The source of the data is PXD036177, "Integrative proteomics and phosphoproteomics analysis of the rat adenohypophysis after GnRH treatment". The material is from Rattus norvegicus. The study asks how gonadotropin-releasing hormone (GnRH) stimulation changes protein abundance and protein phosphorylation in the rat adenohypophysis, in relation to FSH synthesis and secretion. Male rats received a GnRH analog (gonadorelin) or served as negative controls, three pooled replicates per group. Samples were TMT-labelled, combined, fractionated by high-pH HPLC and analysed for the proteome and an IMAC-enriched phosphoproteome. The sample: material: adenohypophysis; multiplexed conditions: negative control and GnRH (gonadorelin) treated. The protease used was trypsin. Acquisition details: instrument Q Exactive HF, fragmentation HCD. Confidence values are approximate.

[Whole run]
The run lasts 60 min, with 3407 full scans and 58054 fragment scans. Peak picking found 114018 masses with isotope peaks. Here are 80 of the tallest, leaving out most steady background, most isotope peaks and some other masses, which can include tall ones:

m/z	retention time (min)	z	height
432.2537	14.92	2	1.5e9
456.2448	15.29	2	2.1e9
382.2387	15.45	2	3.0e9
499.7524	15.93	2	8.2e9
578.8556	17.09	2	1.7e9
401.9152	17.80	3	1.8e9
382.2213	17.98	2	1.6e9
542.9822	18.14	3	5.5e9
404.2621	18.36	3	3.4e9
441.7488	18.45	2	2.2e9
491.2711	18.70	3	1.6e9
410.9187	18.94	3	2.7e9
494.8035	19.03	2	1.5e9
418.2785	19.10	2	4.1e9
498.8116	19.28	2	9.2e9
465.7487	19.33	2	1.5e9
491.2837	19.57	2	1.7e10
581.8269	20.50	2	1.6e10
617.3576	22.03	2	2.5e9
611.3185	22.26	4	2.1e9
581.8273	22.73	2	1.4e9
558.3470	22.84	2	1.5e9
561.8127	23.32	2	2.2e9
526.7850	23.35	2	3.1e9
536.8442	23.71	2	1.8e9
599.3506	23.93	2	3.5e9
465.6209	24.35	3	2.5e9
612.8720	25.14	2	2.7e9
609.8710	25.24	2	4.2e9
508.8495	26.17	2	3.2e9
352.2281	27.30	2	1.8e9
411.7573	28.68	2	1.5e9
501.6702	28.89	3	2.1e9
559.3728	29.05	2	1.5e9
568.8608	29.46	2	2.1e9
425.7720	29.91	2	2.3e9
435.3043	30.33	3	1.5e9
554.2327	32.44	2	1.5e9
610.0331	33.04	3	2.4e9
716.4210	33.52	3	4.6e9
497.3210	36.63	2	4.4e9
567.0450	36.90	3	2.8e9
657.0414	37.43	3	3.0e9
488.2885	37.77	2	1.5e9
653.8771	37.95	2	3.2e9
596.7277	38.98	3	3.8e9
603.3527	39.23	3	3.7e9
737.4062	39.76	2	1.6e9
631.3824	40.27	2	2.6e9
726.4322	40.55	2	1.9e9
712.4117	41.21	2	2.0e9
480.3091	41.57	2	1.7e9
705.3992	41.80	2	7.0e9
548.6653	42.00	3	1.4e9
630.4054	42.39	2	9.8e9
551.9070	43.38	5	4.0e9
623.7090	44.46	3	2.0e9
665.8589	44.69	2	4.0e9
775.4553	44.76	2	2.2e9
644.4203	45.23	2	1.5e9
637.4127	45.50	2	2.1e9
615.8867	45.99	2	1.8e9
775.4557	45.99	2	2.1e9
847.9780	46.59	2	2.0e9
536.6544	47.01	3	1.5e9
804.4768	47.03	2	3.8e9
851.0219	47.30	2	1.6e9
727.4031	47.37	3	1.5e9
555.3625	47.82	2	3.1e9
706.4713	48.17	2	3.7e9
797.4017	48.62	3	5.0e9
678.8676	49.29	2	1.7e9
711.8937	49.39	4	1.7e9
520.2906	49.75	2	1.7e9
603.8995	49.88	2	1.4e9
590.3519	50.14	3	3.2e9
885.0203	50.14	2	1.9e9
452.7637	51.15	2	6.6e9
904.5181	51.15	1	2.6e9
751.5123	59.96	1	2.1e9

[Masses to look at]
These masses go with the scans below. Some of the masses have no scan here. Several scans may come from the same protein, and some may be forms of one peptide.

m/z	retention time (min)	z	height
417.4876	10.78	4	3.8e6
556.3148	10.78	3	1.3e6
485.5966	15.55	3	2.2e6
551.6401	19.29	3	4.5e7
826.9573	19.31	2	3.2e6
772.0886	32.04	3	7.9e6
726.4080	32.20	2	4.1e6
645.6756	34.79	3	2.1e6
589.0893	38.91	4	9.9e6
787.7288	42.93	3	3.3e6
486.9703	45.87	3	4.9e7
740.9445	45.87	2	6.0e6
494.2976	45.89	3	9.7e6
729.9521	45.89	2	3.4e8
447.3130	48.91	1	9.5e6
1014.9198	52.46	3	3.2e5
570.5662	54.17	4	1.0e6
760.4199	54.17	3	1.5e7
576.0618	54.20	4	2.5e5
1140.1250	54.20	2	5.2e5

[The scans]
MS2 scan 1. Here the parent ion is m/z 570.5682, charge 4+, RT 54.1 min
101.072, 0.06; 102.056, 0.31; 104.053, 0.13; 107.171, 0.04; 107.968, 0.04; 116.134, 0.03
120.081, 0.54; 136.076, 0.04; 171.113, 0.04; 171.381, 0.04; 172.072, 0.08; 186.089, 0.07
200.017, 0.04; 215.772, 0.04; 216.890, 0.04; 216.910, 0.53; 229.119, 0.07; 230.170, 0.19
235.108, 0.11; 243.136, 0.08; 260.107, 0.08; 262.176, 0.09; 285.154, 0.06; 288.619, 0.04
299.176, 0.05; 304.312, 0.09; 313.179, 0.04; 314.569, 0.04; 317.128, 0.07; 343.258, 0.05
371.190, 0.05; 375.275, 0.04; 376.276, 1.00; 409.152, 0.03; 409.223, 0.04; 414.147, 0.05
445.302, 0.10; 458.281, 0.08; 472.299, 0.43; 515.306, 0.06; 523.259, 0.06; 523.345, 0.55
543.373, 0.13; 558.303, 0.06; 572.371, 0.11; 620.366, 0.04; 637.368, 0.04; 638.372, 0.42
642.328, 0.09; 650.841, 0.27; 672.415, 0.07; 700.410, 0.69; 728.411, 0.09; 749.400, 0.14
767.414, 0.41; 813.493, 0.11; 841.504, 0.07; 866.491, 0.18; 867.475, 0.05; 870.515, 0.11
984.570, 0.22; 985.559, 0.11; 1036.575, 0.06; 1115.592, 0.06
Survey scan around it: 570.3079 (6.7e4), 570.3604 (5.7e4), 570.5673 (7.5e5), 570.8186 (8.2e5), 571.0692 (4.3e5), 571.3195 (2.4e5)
Possible identities:
1. (+229.16)-LEVELGNMQGLVEDFK(+229.16) - secure, 99%
Source protein: Keratin, type II cytoskeletal 8 (Krt8, Q10758) (or a close relative)
Interpreted peaks: 376.276 y1; 700.410 b4; 523.345 y2; 120.081 immonium F; 472.299 b2; 638.372 y3; 767.414 y4; 102.056 immonium E; 984.570 b7; 230.170 cleaved tag; 866.491 y5; 749.400 y4-H2O; 104.053 immonium M; 543.373 a3; 870.515 b6; 813.493 b5; 262.176 y2^2; 243.136 int EL; 172.072 int GN; 260.107 int MQ; 229.119 int EV; 186.089 int QG; 317.128 int MQG; 672.415 a4; 101.072 immonium Q; 1115.592 b8; 285.154 int LGN; 343.258 b1; 620.366 y3-H2O; 171.113 int LG

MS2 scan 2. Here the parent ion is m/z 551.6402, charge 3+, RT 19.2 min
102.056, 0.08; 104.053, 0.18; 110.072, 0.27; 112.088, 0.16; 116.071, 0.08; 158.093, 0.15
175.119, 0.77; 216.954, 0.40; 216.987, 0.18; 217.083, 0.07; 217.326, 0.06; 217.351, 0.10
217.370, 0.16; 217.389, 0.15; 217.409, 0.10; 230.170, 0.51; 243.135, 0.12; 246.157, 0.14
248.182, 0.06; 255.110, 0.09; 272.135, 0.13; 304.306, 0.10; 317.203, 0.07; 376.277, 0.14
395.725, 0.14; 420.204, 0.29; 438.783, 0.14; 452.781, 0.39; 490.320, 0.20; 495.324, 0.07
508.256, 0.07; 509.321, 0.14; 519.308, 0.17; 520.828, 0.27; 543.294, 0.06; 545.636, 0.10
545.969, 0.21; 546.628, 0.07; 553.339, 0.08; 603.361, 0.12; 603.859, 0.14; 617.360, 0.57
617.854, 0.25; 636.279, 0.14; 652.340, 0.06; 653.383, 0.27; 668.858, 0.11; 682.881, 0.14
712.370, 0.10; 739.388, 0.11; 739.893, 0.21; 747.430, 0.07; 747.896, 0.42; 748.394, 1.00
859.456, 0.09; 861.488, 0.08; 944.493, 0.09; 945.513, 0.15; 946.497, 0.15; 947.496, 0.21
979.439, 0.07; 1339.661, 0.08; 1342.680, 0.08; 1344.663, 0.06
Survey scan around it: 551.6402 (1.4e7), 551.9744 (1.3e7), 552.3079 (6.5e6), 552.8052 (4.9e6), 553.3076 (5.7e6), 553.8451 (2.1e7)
Possible identities:
1. (+229.16)-SK(+229.16)TEISEMNR - secure, 99%
Source protein: Keratin, type II cytoskeletal 8 (Krt8, Q10758) (or a close relative)
Interpreted peaks: 175.119 y1; 617.360 b7^2; 230.170 cleaved tag; 452.781 b4^2; 420.204 y3; 545.969 prec-NH3^3; 104.053 immonium M; 112.088 immonium R-NH3; 158.093 y1-NH3; 509.321 b5^2; 636.279 y5; 682.881 b8^2; 272.135 y2-NH3; 668.858 y9^2; 545.636 prec-H2O^3; 102.056 immonium E; 317.203 b1

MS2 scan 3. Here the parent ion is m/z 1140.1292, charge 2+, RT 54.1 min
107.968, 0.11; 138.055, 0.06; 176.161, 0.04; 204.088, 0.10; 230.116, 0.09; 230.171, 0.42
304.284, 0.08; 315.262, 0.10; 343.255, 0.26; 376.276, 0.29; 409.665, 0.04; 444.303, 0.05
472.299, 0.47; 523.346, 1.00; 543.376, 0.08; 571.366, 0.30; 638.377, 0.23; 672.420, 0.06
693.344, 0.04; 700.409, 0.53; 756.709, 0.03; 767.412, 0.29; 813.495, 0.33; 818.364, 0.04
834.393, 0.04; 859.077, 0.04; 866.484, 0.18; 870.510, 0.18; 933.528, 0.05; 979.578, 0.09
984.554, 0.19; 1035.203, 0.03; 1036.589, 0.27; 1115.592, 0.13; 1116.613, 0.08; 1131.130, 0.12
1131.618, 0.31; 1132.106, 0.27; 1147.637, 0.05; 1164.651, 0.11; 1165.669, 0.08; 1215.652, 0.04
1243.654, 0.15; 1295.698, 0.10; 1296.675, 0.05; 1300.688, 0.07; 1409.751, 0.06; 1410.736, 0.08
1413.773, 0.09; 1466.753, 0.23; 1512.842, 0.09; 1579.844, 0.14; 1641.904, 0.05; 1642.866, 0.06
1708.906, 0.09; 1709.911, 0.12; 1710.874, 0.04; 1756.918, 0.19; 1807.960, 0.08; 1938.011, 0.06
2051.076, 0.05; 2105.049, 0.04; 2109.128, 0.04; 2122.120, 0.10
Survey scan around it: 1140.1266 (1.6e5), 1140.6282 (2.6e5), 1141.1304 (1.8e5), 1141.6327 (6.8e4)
The same neutral mass as scan 1, at another charge and at about the same time. The peaks in common include scan 1's b6, b7, b8, y1, y2, y3, y4 and y5.
Possible identities:
1. (+229.16)-LEVELGNMQGLVEDFK(+229.16) - secure, 99%
Source protein: Keratin, type II cytoskeletal 8 (Krt8, Q10758) (or a close relative)
Interpreted peaks: 523.346 y2; 700.409 b4; 472.299 b2; 230.171 cleaved tag; 813.495 b5; 1131.618 prec-NH3^2; 571.366 b3; 767.412 y4; 376.276 y1; 1036.589 y7; 343.255 b1; 1466.753 y11; 638.377 y3; 1756.918 b14; 984.554 b7; 866.484 y5; 870.510 b6; 1243.654 b9; 1579.844 y12; 1115.592 b8; 1709.911 y13+i; 1131.130 prec-H2O^2; 1164.651 y8; 315.262 a1; 1295.698 y9; 1708.906 y13; 1413.773 b11; 1512.842 b12; 979.578 y6; 543.376 a3; 1807.960 y14; 1300.688 b10; 672.420 a4; 1409.751 y10; 1147.637 y8-NH3; 444.303 a2; 1641.904 b13

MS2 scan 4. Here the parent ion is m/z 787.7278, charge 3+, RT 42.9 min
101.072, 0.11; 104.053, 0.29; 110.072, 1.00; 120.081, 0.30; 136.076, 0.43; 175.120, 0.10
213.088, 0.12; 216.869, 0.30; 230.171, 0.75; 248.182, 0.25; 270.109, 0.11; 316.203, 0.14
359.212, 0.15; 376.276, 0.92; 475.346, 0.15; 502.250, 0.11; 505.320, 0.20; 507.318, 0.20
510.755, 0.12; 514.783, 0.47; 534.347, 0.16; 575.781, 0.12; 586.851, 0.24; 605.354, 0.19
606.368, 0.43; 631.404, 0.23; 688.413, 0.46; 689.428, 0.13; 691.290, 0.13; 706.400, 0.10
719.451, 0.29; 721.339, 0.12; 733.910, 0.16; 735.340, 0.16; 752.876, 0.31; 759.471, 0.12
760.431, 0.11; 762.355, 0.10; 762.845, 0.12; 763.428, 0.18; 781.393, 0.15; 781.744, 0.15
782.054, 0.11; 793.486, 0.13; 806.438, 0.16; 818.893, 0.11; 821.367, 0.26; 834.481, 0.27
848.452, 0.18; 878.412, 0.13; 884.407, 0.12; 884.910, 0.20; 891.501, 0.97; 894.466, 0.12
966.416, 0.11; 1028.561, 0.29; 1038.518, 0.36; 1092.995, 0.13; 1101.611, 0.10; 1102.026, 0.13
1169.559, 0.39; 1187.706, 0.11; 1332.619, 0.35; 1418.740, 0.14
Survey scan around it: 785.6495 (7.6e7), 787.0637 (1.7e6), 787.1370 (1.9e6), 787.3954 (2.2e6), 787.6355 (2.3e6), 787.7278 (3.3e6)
Possible identities:
1. (+229.16)-EFVTGMSGMYHGDLTEK(+229.16) with an M+1 precursor - secure, 99%
Source protein: TBC1 domain family member 9B (Tbc1d9b, F1LRL4)
Interpreted peaks: 110.072 immonium H; 891.501 y6; 376.276 y1; 230.171 cleaved tag; 514.783 y7^2; 136.076 immonium Y; 606.368 y3; 1169.559 b9; 1038.518 b8; 1332.619 b10; 120.081 immonium F; 719.451 y4; 104.053 immonium M; 1028.561 y7; 834.481 y5; 821.367 b13^2; 505.320 y2; 605.354 b3; 763.428 b5; 735.340 b11^2; 781.393 prec-H2O^3; 359.212 b1; 878.412 y14^2; 894.466 b6; 818.893 y13-H2O^2; 706.400 b4

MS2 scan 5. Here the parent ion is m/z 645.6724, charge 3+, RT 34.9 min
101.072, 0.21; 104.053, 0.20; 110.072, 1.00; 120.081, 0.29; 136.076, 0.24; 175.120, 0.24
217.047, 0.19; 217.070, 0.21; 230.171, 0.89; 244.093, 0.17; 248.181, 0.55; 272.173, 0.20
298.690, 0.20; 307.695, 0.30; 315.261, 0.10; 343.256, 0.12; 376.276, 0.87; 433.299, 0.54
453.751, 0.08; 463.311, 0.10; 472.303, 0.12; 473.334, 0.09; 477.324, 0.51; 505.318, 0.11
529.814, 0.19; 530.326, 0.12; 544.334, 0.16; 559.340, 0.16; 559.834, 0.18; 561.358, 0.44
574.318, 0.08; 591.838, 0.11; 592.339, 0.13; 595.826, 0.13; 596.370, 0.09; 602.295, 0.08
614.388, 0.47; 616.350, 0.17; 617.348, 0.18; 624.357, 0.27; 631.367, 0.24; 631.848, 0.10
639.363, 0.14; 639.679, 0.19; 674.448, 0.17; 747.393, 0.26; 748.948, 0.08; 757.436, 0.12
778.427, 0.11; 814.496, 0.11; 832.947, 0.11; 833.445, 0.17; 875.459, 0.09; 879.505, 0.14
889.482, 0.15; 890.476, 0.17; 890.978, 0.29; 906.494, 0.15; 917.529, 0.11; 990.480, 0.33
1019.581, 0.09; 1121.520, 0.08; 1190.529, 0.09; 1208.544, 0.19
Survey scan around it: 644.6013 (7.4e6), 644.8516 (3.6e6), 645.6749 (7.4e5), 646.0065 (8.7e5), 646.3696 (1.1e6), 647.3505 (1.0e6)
Possible identities:
1. (+229.16)-LESGMQN(+0.98)MSIHTK(+229.16) - probable, 85%
2. anything else - outside chance, 15%
Source protein: Keratin, type II cytoskeletal 8 (Krt8, Q10758) (or a close relative)
Interpreted peaks: 110.072 immonium H; 230.171 cleaved tag; 376.276 y1; 477.324 y2; 614.388 y3; 990.480 b7; 307.695 y3^2; 747.393 b5; 101.072 immonium Q; 104.053 immonium M; 298.690 y3-H2O^2; 1208.544 b9; 639.679 prec-H2O^3; 616.350 b4; 472.303 b2; 343.256 b1; 814.496 y5; 315.261 a1; 875.459 b6; 596.370 y3-H2O; 1190.529 b9-H2O; 1121.520 b8

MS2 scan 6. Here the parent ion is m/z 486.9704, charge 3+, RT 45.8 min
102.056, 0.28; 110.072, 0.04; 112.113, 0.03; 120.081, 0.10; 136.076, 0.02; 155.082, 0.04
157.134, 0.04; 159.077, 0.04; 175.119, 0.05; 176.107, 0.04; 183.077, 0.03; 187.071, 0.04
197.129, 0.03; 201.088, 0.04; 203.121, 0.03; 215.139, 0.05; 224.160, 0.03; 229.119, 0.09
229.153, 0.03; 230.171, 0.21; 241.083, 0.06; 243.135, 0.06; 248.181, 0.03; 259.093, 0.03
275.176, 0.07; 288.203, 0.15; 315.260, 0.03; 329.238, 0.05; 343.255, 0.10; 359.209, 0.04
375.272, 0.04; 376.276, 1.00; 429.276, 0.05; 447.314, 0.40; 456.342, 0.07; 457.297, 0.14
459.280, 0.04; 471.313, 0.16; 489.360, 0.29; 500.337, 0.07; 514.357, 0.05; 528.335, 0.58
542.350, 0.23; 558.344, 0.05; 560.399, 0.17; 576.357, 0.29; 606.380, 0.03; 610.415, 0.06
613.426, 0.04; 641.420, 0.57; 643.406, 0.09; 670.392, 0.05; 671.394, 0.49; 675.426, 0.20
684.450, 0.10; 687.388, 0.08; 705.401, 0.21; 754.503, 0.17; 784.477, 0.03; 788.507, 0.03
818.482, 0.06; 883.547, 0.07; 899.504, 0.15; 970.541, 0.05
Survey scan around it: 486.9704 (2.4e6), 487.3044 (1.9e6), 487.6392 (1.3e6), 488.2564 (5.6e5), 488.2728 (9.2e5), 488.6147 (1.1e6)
Possible identities:
1. (+229.16)-LQAEIDALK(+229.16) - secure, 99%
Source protein: Keratin, type II cytoskeletal 8 (Krt8, Q10758) (or a close relative)
Interpreted peaks: 376.276 y1; 671.394 b4; 489.360 y2; 102.056 immonium E; 542.350 b3; 230.171 cleaved tag; 675.426 y4; 560.399 y3; 471.313 b2; 899.504 b6; 343.255 b1; 970.541 b7; 514.357 a3; 459.280 y6^2; 784.477 b5; 315.260 a1; 788.507 y5
Likely interfering peptide: (+229.16)-VQALLEEAK(+229.16), 3+, precursor 486.97. Ions: 447.314 y2; 457.297 b2; 528.335 b3; 576.357 y3; 641.420 b4; 705.401 y4; 754.503 b5; 818.482 y5; 883.547 b6

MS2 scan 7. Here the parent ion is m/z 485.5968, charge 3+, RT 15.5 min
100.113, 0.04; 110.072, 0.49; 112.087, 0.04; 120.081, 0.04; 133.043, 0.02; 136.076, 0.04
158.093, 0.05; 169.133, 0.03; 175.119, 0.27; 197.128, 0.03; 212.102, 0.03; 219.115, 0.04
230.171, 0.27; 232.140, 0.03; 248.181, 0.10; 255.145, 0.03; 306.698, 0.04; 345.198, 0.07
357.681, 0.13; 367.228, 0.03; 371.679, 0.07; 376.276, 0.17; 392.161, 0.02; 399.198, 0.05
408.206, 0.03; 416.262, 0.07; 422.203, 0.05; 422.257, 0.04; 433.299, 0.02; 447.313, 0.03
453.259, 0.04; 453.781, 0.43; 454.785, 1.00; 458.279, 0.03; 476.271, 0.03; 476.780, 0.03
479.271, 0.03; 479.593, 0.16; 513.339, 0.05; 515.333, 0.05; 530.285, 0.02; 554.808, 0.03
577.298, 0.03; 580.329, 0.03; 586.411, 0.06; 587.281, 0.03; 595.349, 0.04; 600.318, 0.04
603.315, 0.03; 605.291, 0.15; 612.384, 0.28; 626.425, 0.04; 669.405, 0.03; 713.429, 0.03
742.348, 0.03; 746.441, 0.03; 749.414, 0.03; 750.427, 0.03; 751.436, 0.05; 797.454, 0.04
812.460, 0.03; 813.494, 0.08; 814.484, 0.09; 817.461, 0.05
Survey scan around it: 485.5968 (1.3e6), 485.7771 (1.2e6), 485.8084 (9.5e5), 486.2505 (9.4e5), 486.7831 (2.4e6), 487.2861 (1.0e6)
Possible identities:
1. (+229.16)-AC(+57.02)GSHTPVLAGR - secure, 99%
Source protein: TBC1 domain family member 9B (Tbc1d9b, F1LRL4)
Interpreted peaks: 110.072 immonium H; 612.384 y6; 230.171 cleaved tag; 175.119 y1; 479.593 prec-H2O^3; 605.291 b4; 416.262 y4; 371.679 b5^2; 158.093 y1-NH3; 422.203 b6^2; 515.333 y5; 112.087 immonium R-NH3; 306.698 y6^2; 577.298 a4; 713.429 y7; 742.348 b5; 232.140 y2; 603.315 b10-H2O^2; 587.281 b4-H2O; 133.043 immonium C(cam)

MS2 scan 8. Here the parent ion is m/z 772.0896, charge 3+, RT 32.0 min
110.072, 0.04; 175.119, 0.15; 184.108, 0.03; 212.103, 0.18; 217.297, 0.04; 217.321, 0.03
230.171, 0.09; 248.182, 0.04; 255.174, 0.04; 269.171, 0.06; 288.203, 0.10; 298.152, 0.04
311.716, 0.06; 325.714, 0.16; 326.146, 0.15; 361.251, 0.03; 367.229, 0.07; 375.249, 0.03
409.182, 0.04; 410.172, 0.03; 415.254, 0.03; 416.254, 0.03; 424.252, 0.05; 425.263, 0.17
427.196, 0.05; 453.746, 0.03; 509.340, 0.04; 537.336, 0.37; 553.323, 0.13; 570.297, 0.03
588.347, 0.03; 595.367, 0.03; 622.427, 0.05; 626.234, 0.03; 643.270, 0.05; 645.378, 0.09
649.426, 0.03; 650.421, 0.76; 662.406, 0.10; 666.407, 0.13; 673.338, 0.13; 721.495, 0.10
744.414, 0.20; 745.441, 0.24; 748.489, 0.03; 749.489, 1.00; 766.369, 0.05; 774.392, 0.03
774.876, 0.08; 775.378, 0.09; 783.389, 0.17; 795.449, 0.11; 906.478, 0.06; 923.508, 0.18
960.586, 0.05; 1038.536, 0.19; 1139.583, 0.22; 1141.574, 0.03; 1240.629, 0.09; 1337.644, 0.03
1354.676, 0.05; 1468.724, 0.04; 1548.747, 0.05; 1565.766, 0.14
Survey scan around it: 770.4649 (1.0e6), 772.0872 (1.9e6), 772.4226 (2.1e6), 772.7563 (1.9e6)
Possible identities:
1. (+229.16)-HGLLVPNNTTDQELQHIR - secure, 99%
Source protein: Eukaryotic translation initiation factor 6 (Eif6, Q3KRD8)
Interpreted peaks: 749.489 b5; 650.421 b4; 537.336 b3; 1139.583 y9; 1038.536 y8; 212.103 int PN; 923.508 y7; 783.389 y13^2; 425.263 y3; 325.714 b4^2; 175.119 y1; 326.146 int PNN; 1565.766 y13; 553.323 y4; 666.407 y5; 795.449 y6; 721.495 a5; 288.203 y2; 230.171 cleaved tag; 1240.629 y10; 775.378 y13-NH3^2+i; 774.876 y13-NH3^2; 367.229 b1; 906.478 y7-NH3; 269.171 b3^2; 622.427 a4; 424.252 b2; 1354.676 y11; 960.586 b7; 1548.747 y13-NH3; 427.196 int PNNT; 643.270 int PNNTTD; 110.072 immonium H; 509.340 a3; 1468.724 y12; 184.108 int PN-CO; 588.347 b9^2; 453.746 y7-NH3^2; 375.249 b5^2; 1337.644 y11-NH3; 570.297 y9^2

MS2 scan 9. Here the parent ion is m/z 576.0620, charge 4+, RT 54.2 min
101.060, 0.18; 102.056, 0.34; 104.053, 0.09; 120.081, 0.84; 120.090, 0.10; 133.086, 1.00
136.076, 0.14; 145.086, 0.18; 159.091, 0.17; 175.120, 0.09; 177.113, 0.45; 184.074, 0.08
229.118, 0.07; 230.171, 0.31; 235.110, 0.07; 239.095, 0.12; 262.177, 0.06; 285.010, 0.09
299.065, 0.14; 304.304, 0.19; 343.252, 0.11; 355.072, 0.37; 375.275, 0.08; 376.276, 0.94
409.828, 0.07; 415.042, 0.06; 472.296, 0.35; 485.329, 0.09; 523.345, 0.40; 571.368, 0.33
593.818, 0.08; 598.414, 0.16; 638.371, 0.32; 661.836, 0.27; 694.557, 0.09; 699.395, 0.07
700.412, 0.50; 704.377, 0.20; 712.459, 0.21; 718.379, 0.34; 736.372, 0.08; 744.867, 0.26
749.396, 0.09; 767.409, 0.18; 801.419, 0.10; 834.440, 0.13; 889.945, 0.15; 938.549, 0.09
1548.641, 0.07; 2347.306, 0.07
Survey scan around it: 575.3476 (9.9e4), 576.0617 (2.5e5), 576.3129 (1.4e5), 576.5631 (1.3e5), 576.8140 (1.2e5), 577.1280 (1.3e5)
Compared with scan 3, the neutral mass is about 21.98 Da heavier. The peaks in common include that scan's b1, b2, b3, b4, y1, y2 and y3.
Possible identities:
1. (+229.16)-LEVELGNMQGLVEDFK(+229.16) with a sodium ion in place of a proton (+21.982 Da); the site is not settled - probable, 90%
Source protein: Keratin, type II cytoskeletal 8 (Krt8, Q10758) (or a close relative)
Interpreted peaks: 376.276 y1; 120.081 immonium F; 700.412 b4; 523.345 y2; 472.296 b2; 102.056 immonium E; 571.368 b3; 638.371 y3; 230.171 cleaved tag; 744.867 y11^2; 343.252 b1; 801.419 y12^2; 104.053 immonium M; 593.818 y8^2; 229.118 int EV; 262.177 y2^2

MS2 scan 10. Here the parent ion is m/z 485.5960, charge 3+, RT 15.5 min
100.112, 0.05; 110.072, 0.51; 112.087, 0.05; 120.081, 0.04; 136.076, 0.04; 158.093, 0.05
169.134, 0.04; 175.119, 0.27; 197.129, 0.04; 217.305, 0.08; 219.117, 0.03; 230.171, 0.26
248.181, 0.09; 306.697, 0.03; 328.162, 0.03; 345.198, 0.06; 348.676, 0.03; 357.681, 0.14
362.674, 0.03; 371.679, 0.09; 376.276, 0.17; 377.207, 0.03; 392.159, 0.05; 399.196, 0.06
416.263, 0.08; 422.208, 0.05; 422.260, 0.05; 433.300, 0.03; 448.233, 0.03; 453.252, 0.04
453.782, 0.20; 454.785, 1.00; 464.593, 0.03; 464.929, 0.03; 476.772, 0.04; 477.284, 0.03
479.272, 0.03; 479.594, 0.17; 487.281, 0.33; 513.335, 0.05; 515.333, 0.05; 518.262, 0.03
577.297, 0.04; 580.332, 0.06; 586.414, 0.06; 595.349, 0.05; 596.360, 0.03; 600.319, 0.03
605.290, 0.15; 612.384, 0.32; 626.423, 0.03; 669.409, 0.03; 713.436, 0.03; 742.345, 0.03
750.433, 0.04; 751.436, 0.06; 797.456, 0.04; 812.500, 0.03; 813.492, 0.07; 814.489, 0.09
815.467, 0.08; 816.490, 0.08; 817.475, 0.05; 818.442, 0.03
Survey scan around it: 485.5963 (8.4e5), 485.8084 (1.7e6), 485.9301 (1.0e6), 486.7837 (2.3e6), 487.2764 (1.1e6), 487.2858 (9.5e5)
The same precursor as scan 7 and at about the same time. Shared peaks include that scan's b5^2, b6^2, y1, y4, y5, y6, y6^2 and y7.
Possible identities:
1. (+229.16)-AC(+57.02)GSHTPVLAGR - secure, 99%
Source protein: TBC1 domain family member 9B (Tbc1d9b, F1LRL4)
Interpreted peaks: 110.072 immonium H; 612.384 y6; 175.119 y1; 230.171 cleaved tag; 479.594 prec-H2O^3; 605.290 b4; 371.679 b5^2; 416.263 y4; 158.093 y1-NH3; 422.208 b6^2; 595.349 y6-NH3; 515.333 y5; 112.087 immonium R-NH3; 577.297 a4; 742.345 b5; 306.697 y6^2; 713.436 y7; 518.262 b3; 362.674 b5-H2O^2

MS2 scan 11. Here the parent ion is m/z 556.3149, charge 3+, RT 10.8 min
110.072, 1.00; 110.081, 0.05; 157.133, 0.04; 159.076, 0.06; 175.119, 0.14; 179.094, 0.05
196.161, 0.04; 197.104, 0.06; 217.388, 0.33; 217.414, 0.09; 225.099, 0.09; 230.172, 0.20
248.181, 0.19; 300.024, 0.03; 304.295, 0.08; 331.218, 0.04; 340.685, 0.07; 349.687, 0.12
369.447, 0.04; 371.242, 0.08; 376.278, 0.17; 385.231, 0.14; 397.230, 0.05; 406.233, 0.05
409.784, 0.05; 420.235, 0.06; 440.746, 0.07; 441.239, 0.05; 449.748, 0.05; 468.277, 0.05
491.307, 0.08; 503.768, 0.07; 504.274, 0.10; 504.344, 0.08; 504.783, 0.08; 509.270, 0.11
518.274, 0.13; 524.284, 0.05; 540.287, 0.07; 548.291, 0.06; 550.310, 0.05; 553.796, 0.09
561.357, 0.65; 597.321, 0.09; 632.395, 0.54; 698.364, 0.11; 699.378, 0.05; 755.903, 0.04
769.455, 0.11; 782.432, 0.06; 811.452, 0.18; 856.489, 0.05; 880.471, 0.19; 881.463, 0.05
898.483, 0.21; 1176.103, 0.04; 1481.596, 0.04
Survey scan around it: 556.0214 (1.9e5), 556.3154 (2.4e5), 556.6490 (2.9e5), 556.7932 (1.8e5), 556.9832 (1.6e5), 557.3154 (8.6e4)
Possible identities:
1. (+229.16)-THETLSHAGQK(+229.16) - secure, 99%
Source protein: TPD52 like 1 (Tpd52l1, A0A8I6G8U7)
Interpreted peaks: 110.072 immonium H; 561.357 y3; 632.395 y4; 898.483 b6; 230.172 cleaved tag; 880.471 b6-H2O; 811.452 b5; 376.278 y1; 385.231 y5^2; 518.274 b7^2; 349.687 b4^2; 769.455 y5; 509.270 b7-H2O^2; 698.364 b4; 225.099 int SH; 553.796 b8^2; 597.321 b3; 504.344 y2; 340.685 b4-H2O^2; 440.746 b6-H2O^2; 420.235 y6-NH3^2; 197.104 int SH-CO; 550.310 prec-H2O^3; 856.489 y6; 449.748 b6^2; 468.277 b2; 406.233 b5^2; 397.230 b5-H2O^2; 331.218 b1

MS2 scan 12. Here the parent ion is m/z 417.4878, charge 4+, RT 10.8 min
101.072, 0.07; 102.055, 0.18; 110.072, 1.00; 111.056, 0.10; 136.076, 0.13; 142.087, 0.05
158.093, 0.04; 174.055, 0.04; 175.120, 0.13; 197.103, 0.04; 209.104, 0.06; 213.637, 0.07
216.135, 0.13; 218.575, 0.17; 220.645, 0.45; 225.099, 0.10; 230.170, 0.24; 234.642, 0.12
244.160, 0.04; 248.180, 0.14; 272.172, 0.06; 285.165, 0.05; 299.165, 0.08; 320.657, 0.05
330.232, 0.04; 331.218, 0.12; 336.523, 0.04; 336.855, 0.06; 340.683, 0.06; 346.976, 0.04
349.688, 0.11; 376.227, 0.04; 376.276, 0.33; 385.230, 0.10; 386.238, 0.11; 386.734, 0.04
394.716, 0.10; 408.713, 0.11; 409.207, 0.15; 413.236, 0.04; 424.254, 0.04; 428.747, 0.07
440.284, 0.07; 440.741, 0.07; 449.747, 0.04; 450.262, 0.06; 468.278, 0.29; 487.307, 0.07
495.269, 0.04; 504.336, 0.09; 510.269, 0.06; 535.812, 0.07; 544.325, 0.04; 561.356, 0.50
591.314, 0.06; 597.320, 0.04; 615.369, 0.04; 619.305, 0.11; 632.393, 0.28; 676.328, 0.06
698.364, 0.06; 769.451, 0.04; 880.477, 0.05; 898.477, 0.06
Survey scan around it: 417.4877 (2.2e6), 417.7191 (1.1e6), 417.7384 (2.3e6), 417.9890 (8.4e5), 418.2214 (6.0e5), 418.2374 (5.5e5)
The same neutral mass as scan 11, at another charge and at about the same time. The peaks in common include that scan's b6, b6^2, y1, y2, y3, y4, y5 and y5^2.
Possible identities:
1. (+229.16)-THETLSHAGQK(+229.16) - secure, 99%
Source protein: TPD52 like 1 (Tpd52l1, A0A8I6G8U7)
Interpreted peaks: 110.072 immonium H; 561.356 y3; 376.276 y1; 468.278 b2; 632.393 y4; 230.170 cleaved tag; 102.055 immonium E; 234.642 b2^2; 331.218 b1; 349.688 b4^2; 225.099 int SH; 385.230 y5^2; 504.336 y2; 299.165 b3^2; 101.072 immonium Q; 440.741 b6-H2O^2; 428.747 y6^2; 487.307 y2-NH3; 535.812 y8^2; 440.284 a2; 209.104 int HA; 340.683 b4-H2O^2; 898.477 b6; 698.364 b4; 450.262 b2-H2O; 880.477 b6-H2O; 449.747 b6^2; 197.103 int SH-CO; 769.451 y5; 597.320 b3; 544.325 y3-NH3; 615.369 y4-NH3; 244.160 y2-NH3^2

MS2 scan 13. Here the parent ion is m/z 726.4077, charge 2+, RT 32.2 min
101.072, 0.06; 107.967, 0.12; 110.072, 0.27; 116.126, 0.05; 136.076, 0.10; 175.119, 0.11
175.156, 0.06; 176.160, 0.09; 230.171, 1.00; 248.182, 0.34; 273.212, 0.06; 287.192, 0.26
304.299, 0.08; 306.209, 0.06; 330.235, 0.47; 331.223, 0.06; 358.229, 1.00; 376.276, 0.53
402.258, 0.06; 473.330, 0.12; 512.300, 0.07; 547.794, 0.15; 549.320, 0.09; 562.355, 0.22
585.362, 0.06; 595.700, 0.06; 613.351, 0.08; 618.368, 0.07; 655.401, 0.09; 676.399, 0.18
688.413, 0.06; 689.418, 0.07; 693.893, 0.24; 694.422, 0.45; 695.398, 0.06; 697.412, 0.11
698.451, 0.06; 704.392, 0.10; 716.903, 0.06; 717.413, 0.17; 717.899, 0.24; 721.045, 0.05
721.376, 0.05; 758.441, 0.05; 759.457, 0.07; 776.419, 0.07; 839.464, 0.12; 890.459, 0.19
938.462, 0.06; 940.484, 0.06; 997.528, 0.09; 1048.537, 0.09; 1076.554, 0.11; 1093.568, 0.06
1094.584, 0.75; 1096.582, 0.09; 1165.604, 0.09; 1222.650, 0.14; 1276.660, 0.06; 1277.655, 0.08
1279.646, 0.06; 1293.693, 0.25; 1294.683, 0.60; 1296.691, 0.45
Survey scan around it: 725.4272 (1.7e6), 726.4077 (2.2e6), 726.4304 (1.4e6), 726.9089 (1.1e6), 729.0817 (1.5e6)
Possible identities:
1. (+229.16)-GAPGTYNWK(+229.16) - secure, 99%
Source protein: Integrin subunit alpha 6 (Itga6, A0ABK0LL92)
Interpreted peaks: 358.229 b2; 230.171 cleaved tag; 1094.584 y7; 376.276 y1; 330.235 a2; 287.192 b1; 717.899 prec-NH3^2; 562.355 y2; 890.459 b7; 676.399 y3; 547.794 y7^2; 839.464 y4; 136.076 immonium Y; 997.528 y6; 613.351 b5; 512.300 b4; 776.419 b6

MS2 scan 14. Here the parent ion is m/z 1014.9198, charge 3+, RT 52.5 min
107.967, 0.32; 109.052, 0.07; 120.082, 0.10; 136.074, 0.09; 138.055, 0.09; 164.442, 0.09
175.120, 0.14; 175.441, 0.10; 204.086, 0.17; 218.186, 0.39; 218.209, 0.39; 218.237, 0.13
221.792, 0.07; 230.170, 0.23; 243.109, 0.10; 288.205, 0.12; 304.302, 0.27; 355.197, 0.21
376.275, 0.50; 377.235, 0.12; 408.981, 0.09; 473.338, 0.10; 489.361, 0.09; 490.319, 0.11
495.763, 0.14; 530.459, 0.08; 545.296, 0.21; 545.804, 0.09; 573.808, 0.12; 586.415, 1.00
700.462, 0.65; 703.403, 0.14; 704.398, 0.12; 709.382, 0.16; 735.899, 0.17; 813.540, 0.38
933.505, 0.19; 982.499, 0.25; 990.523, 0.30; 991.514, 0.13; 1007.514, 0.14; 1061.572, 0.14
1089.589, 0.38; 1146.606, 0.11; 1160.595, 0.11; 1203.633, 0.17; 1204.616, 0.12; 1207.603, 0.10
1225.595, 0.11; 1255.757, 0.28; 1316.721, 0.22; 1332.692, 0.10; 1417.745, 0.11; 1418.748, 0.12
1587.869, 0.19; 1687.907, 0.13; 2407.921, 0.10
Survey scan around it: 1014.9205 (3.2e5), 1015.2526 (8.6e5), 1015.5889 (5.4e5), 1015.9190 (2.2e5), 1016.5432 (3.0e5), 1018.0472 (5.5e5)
Possible identities:
1. (+229.16)-GSLGGFGGAGVGGITAVTVNQSLLNPLK(+229.16) - secure, 99%
Source protein: Keratin, type II cytoskeletal 8 (Krt8, Q10758) (or a close relative)
Interpreted peaks: 586.415 y3; 700.462 y4; 376.275 y1; 1089.589 b11; 813.540 y5; 990.523 b10; 1255.757 y9; 230.170 cleaved tag; 1316.721 b14; 933.505 b9; 1587.869 b17; 1203.633 b13; 1146.606 b12; 120.082 immonium F; 243.109 int NQ; 489.361 y2

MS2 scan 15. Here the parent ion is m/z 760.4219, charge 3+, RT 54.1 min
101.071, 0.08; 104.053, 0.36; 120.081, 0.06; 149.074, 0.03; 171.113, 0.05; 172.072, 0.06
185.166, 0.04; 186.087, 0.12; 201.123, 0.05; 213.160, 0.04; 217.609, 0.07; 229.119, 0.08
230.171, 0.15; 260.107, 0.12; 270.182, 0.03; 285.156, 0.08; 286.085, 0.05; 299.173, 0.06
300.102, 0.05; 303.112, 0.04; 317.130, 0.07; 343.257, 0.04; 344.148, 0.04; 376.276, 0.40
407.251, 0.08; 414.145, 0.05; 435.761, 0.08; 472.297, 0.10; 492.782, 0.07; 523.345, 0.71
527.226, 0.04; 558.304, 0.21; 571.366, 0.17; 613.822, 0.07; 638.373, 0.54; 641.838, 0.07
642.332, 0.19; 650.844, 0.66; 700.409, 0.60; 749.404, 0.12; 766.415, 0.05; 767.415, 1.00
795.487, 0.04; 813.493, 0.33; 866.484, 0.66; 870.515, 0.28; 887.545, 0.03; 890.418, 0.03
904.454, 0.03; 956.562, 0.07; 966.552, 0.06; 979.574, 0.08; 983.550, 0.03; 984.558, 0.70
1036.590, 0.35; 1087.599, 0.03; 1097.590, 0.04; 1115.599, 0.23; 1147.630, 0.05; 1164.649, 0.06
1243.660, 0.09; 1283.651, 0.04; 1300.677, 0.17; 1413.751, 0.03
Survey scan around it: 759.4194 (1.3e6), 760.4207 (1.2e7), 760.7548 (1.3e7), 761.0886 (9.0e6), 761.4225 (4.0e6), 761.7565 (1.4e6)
The same neutral mass as scan 3, in a different charge state and at about the same time. The peaks in common include scan 3's y1, y2, y3, y4, y5, y6, y7 and y8.
Possible identities:
1. (+229.16)-LEVELGNMQGLVEDFK(+229.16) - secure, 99%
Source protein: Keratin, type II cytoskeletal 8 (Krt8, Q10758) (or a close relative)
Interpreted peaks: 767.415 y4; 523.345 y2; 984.558 b7; 866.484 y5; 700.409 b4; 638.373 y3; 376.276 y1; 104.053 immonium M; 1036.590 y7; 813.493 b5; 870.515 b6; 1115.599 b8; 1300.677 b10; 571.366 b3; 230.171 cleaved tag; 260.107 int MQ; 186.087 int QG; 749.404 y4-H2O; 472.297 b2; 1243.660 b9; 285.156 int LGN; 979.574 y6; 101.071 immonium Q; 229.119 int EV; 956.562 a7; 317.130 int MQG; 299.173 int QGL; 120.081 immonium F; 966.552 b7-H2O; 172.072 int GN; 1164.649 y8; 201.123 int EV-CO; 171.113 int LG; 1147.630 y8-NH3; 343.257 b1; 1283.651 b10-NH3; 213.160 int LV; 795.487 b5-H2O; 185.166 int LV-CO; 303.112 int GNM; 344.148 int VED; 1097.590 b8-H2O; 270.182 int GLV; 1087.599 a8

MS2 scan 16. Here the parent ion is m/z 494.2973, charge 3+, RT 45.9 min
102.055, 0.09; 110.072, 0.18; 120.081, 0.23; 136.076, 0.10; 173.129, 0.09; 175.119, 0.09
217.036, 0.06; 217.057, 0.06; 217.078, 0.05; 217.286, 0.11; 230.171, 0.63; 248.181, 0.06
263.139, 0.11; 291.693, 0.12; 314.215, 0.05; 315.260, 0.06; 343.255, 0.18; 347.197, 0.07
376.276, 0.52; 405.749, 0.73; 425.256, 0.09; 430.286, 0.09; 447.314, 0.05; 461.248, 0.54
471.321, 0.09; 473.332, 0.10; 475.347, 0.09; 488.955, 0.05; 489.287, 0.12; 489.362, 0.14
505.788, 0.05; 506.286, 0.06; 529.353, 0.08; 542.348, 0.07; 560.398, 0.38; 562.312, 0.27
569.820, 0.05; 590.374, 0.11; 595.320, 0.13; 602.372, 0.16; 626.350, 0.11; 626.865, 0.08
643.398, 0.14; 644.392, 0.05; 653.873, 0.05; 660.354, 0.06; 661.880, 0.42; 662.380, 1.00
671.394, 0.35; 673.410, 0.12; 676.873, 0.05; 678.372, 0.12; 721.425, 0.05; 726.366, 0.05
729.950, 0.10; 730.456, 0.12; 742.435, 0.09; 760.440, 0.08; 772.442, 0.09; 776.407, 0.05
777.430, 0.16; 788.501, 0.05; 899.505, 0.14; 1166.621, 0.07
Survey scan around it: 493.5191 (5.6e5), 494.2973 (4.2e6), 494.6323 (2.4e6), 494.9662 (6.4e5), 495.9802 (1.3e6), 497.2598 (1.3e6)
Relative to scan 6, the neutral mass is about 21.98 Da heavier. Shared peaks include that scan's b1, b3, b4, y1, y2 and y3.
Possible identities:
1. (+229.16)-LQAEIDALK(+229.16) + a sodium ion in place of a proton (+21.982 Da) (site open) - probable, 90%
Source protein: Keratin, type II cytoskeletal 8 (Krt8, Q10758) (or a close relative)
Interpreted peaks: 405.749 y5^2; 230.171 cleaved tag; 376.276 y1; 560.398 y3; 671.394 b4; 343.255 b1; 643.398 a4; 489.362 y2; 102.055 immonium E; 542.348 b3; 506.286 y7^2+i; 315.260 a1; 569.820 y8^2; 505.788 y7^2

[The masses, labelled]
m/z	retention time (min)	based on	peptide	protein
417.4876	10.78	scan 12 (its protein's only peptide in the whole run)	(+229.16)-THETLSHAGQK(+229.16)	Tpd52l1 (rests on one peptide)
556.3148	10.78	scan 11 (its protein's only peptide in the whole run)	(+229.16)-THETLSHAGQK(+229.16)	Tpd52l1 (rests on one peptide)
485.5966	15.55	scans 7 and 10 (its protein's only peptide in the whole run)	(+229.16)-AC(+57.02)GSHTPVLAGR	Tbc1d9b (rests on one peptide)
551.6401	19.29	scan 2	(+229.16)-SK(+229.16)TEISEMNR	Krt8 (or a close relative)
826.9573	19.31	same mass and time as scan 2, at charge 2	(+229.16)-SK(+229.16)TEISEMNR	Krt8 (or a close relative)
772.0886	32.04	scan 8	(+229.16)-HGLLVPNNTTDQELQHIR	Eif6
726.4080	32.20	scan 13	(+229.16)-GAPGTYNWK(+229.16)	Itga6
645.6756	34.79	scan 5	(+229.16)-LESGMQN(+0.98)MSIHTK(+229.16)	Krt8 (or a close relative)
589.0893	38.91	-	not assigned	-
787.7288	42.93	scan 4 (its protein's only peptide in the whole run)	(+229.16)-EFVTGMSGMYHGDLTEK(+229.16) with an M+1 precursor	Tbc1d9b (rests on one peptide)
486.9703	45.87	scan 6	(+229.16)-LQAEIDALK(+229.16)	Krt8 (or a close relative)
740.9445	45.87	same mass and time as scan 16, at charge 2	(+229.16)-LQAEIDALK(+229.16) with a sodium ion in place of a proton (+21.982 Da) (unlocalised)	Krt8 (or a close relative)
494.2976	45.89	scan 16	(+229.16)-LQAEIDALK(+229.16), carrying a sodium ion in place of a proton (+21.982 Da) at an undetermined site	Krt8 (or a close relative)
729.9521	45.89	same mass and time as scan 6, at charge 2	(+229.16)-LQAEIDALK(+229.16)	Krt8 (or a close relative)
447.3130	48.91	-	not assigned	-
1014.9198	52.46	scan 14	(+229.16)-GSLGGFGGAGVGGITAVTVNQSLLNPLK(+229.16)	Krt8 (or a close relative)
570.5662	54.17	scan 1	(+229.16)-LEVELGNMQGLVEDFK(+229.16)	Krt8 (or a close relative)
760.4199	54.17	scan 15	(+229.16)-LEVELGNMQGLVEDFK(+229.16)	Krt8 (or a close relative)
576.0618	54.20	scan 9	(+229.16)-LEVELGNMQGLVEDFK(+229.16) plus a sodium ion in place of a proton (+21.982 Da), site not determined	Krt8 (or a close relative)
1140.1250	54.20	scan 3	(+229.16)-LEVELGNMQGLVEDFK(+229.16)	Krt8 (or a close relative)

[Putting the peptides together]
- Scans 1, 2, 3, 5, 6, 9, 14, 15 and 16: 5 peptides of Keratin, type II cytoskeletal 8 (Krt8, Q10758). These scans cover residues 50-77, 161-176, 303-312, 317-325 and 402-414 of its 483 residues.
- Scans 4, 7 and 10: 2 peptides of TBC1 domain family member 9B (Tbc1d9b, F1LRL4). These scans cover residues 876-887 and 904-920 of its 1263 residues.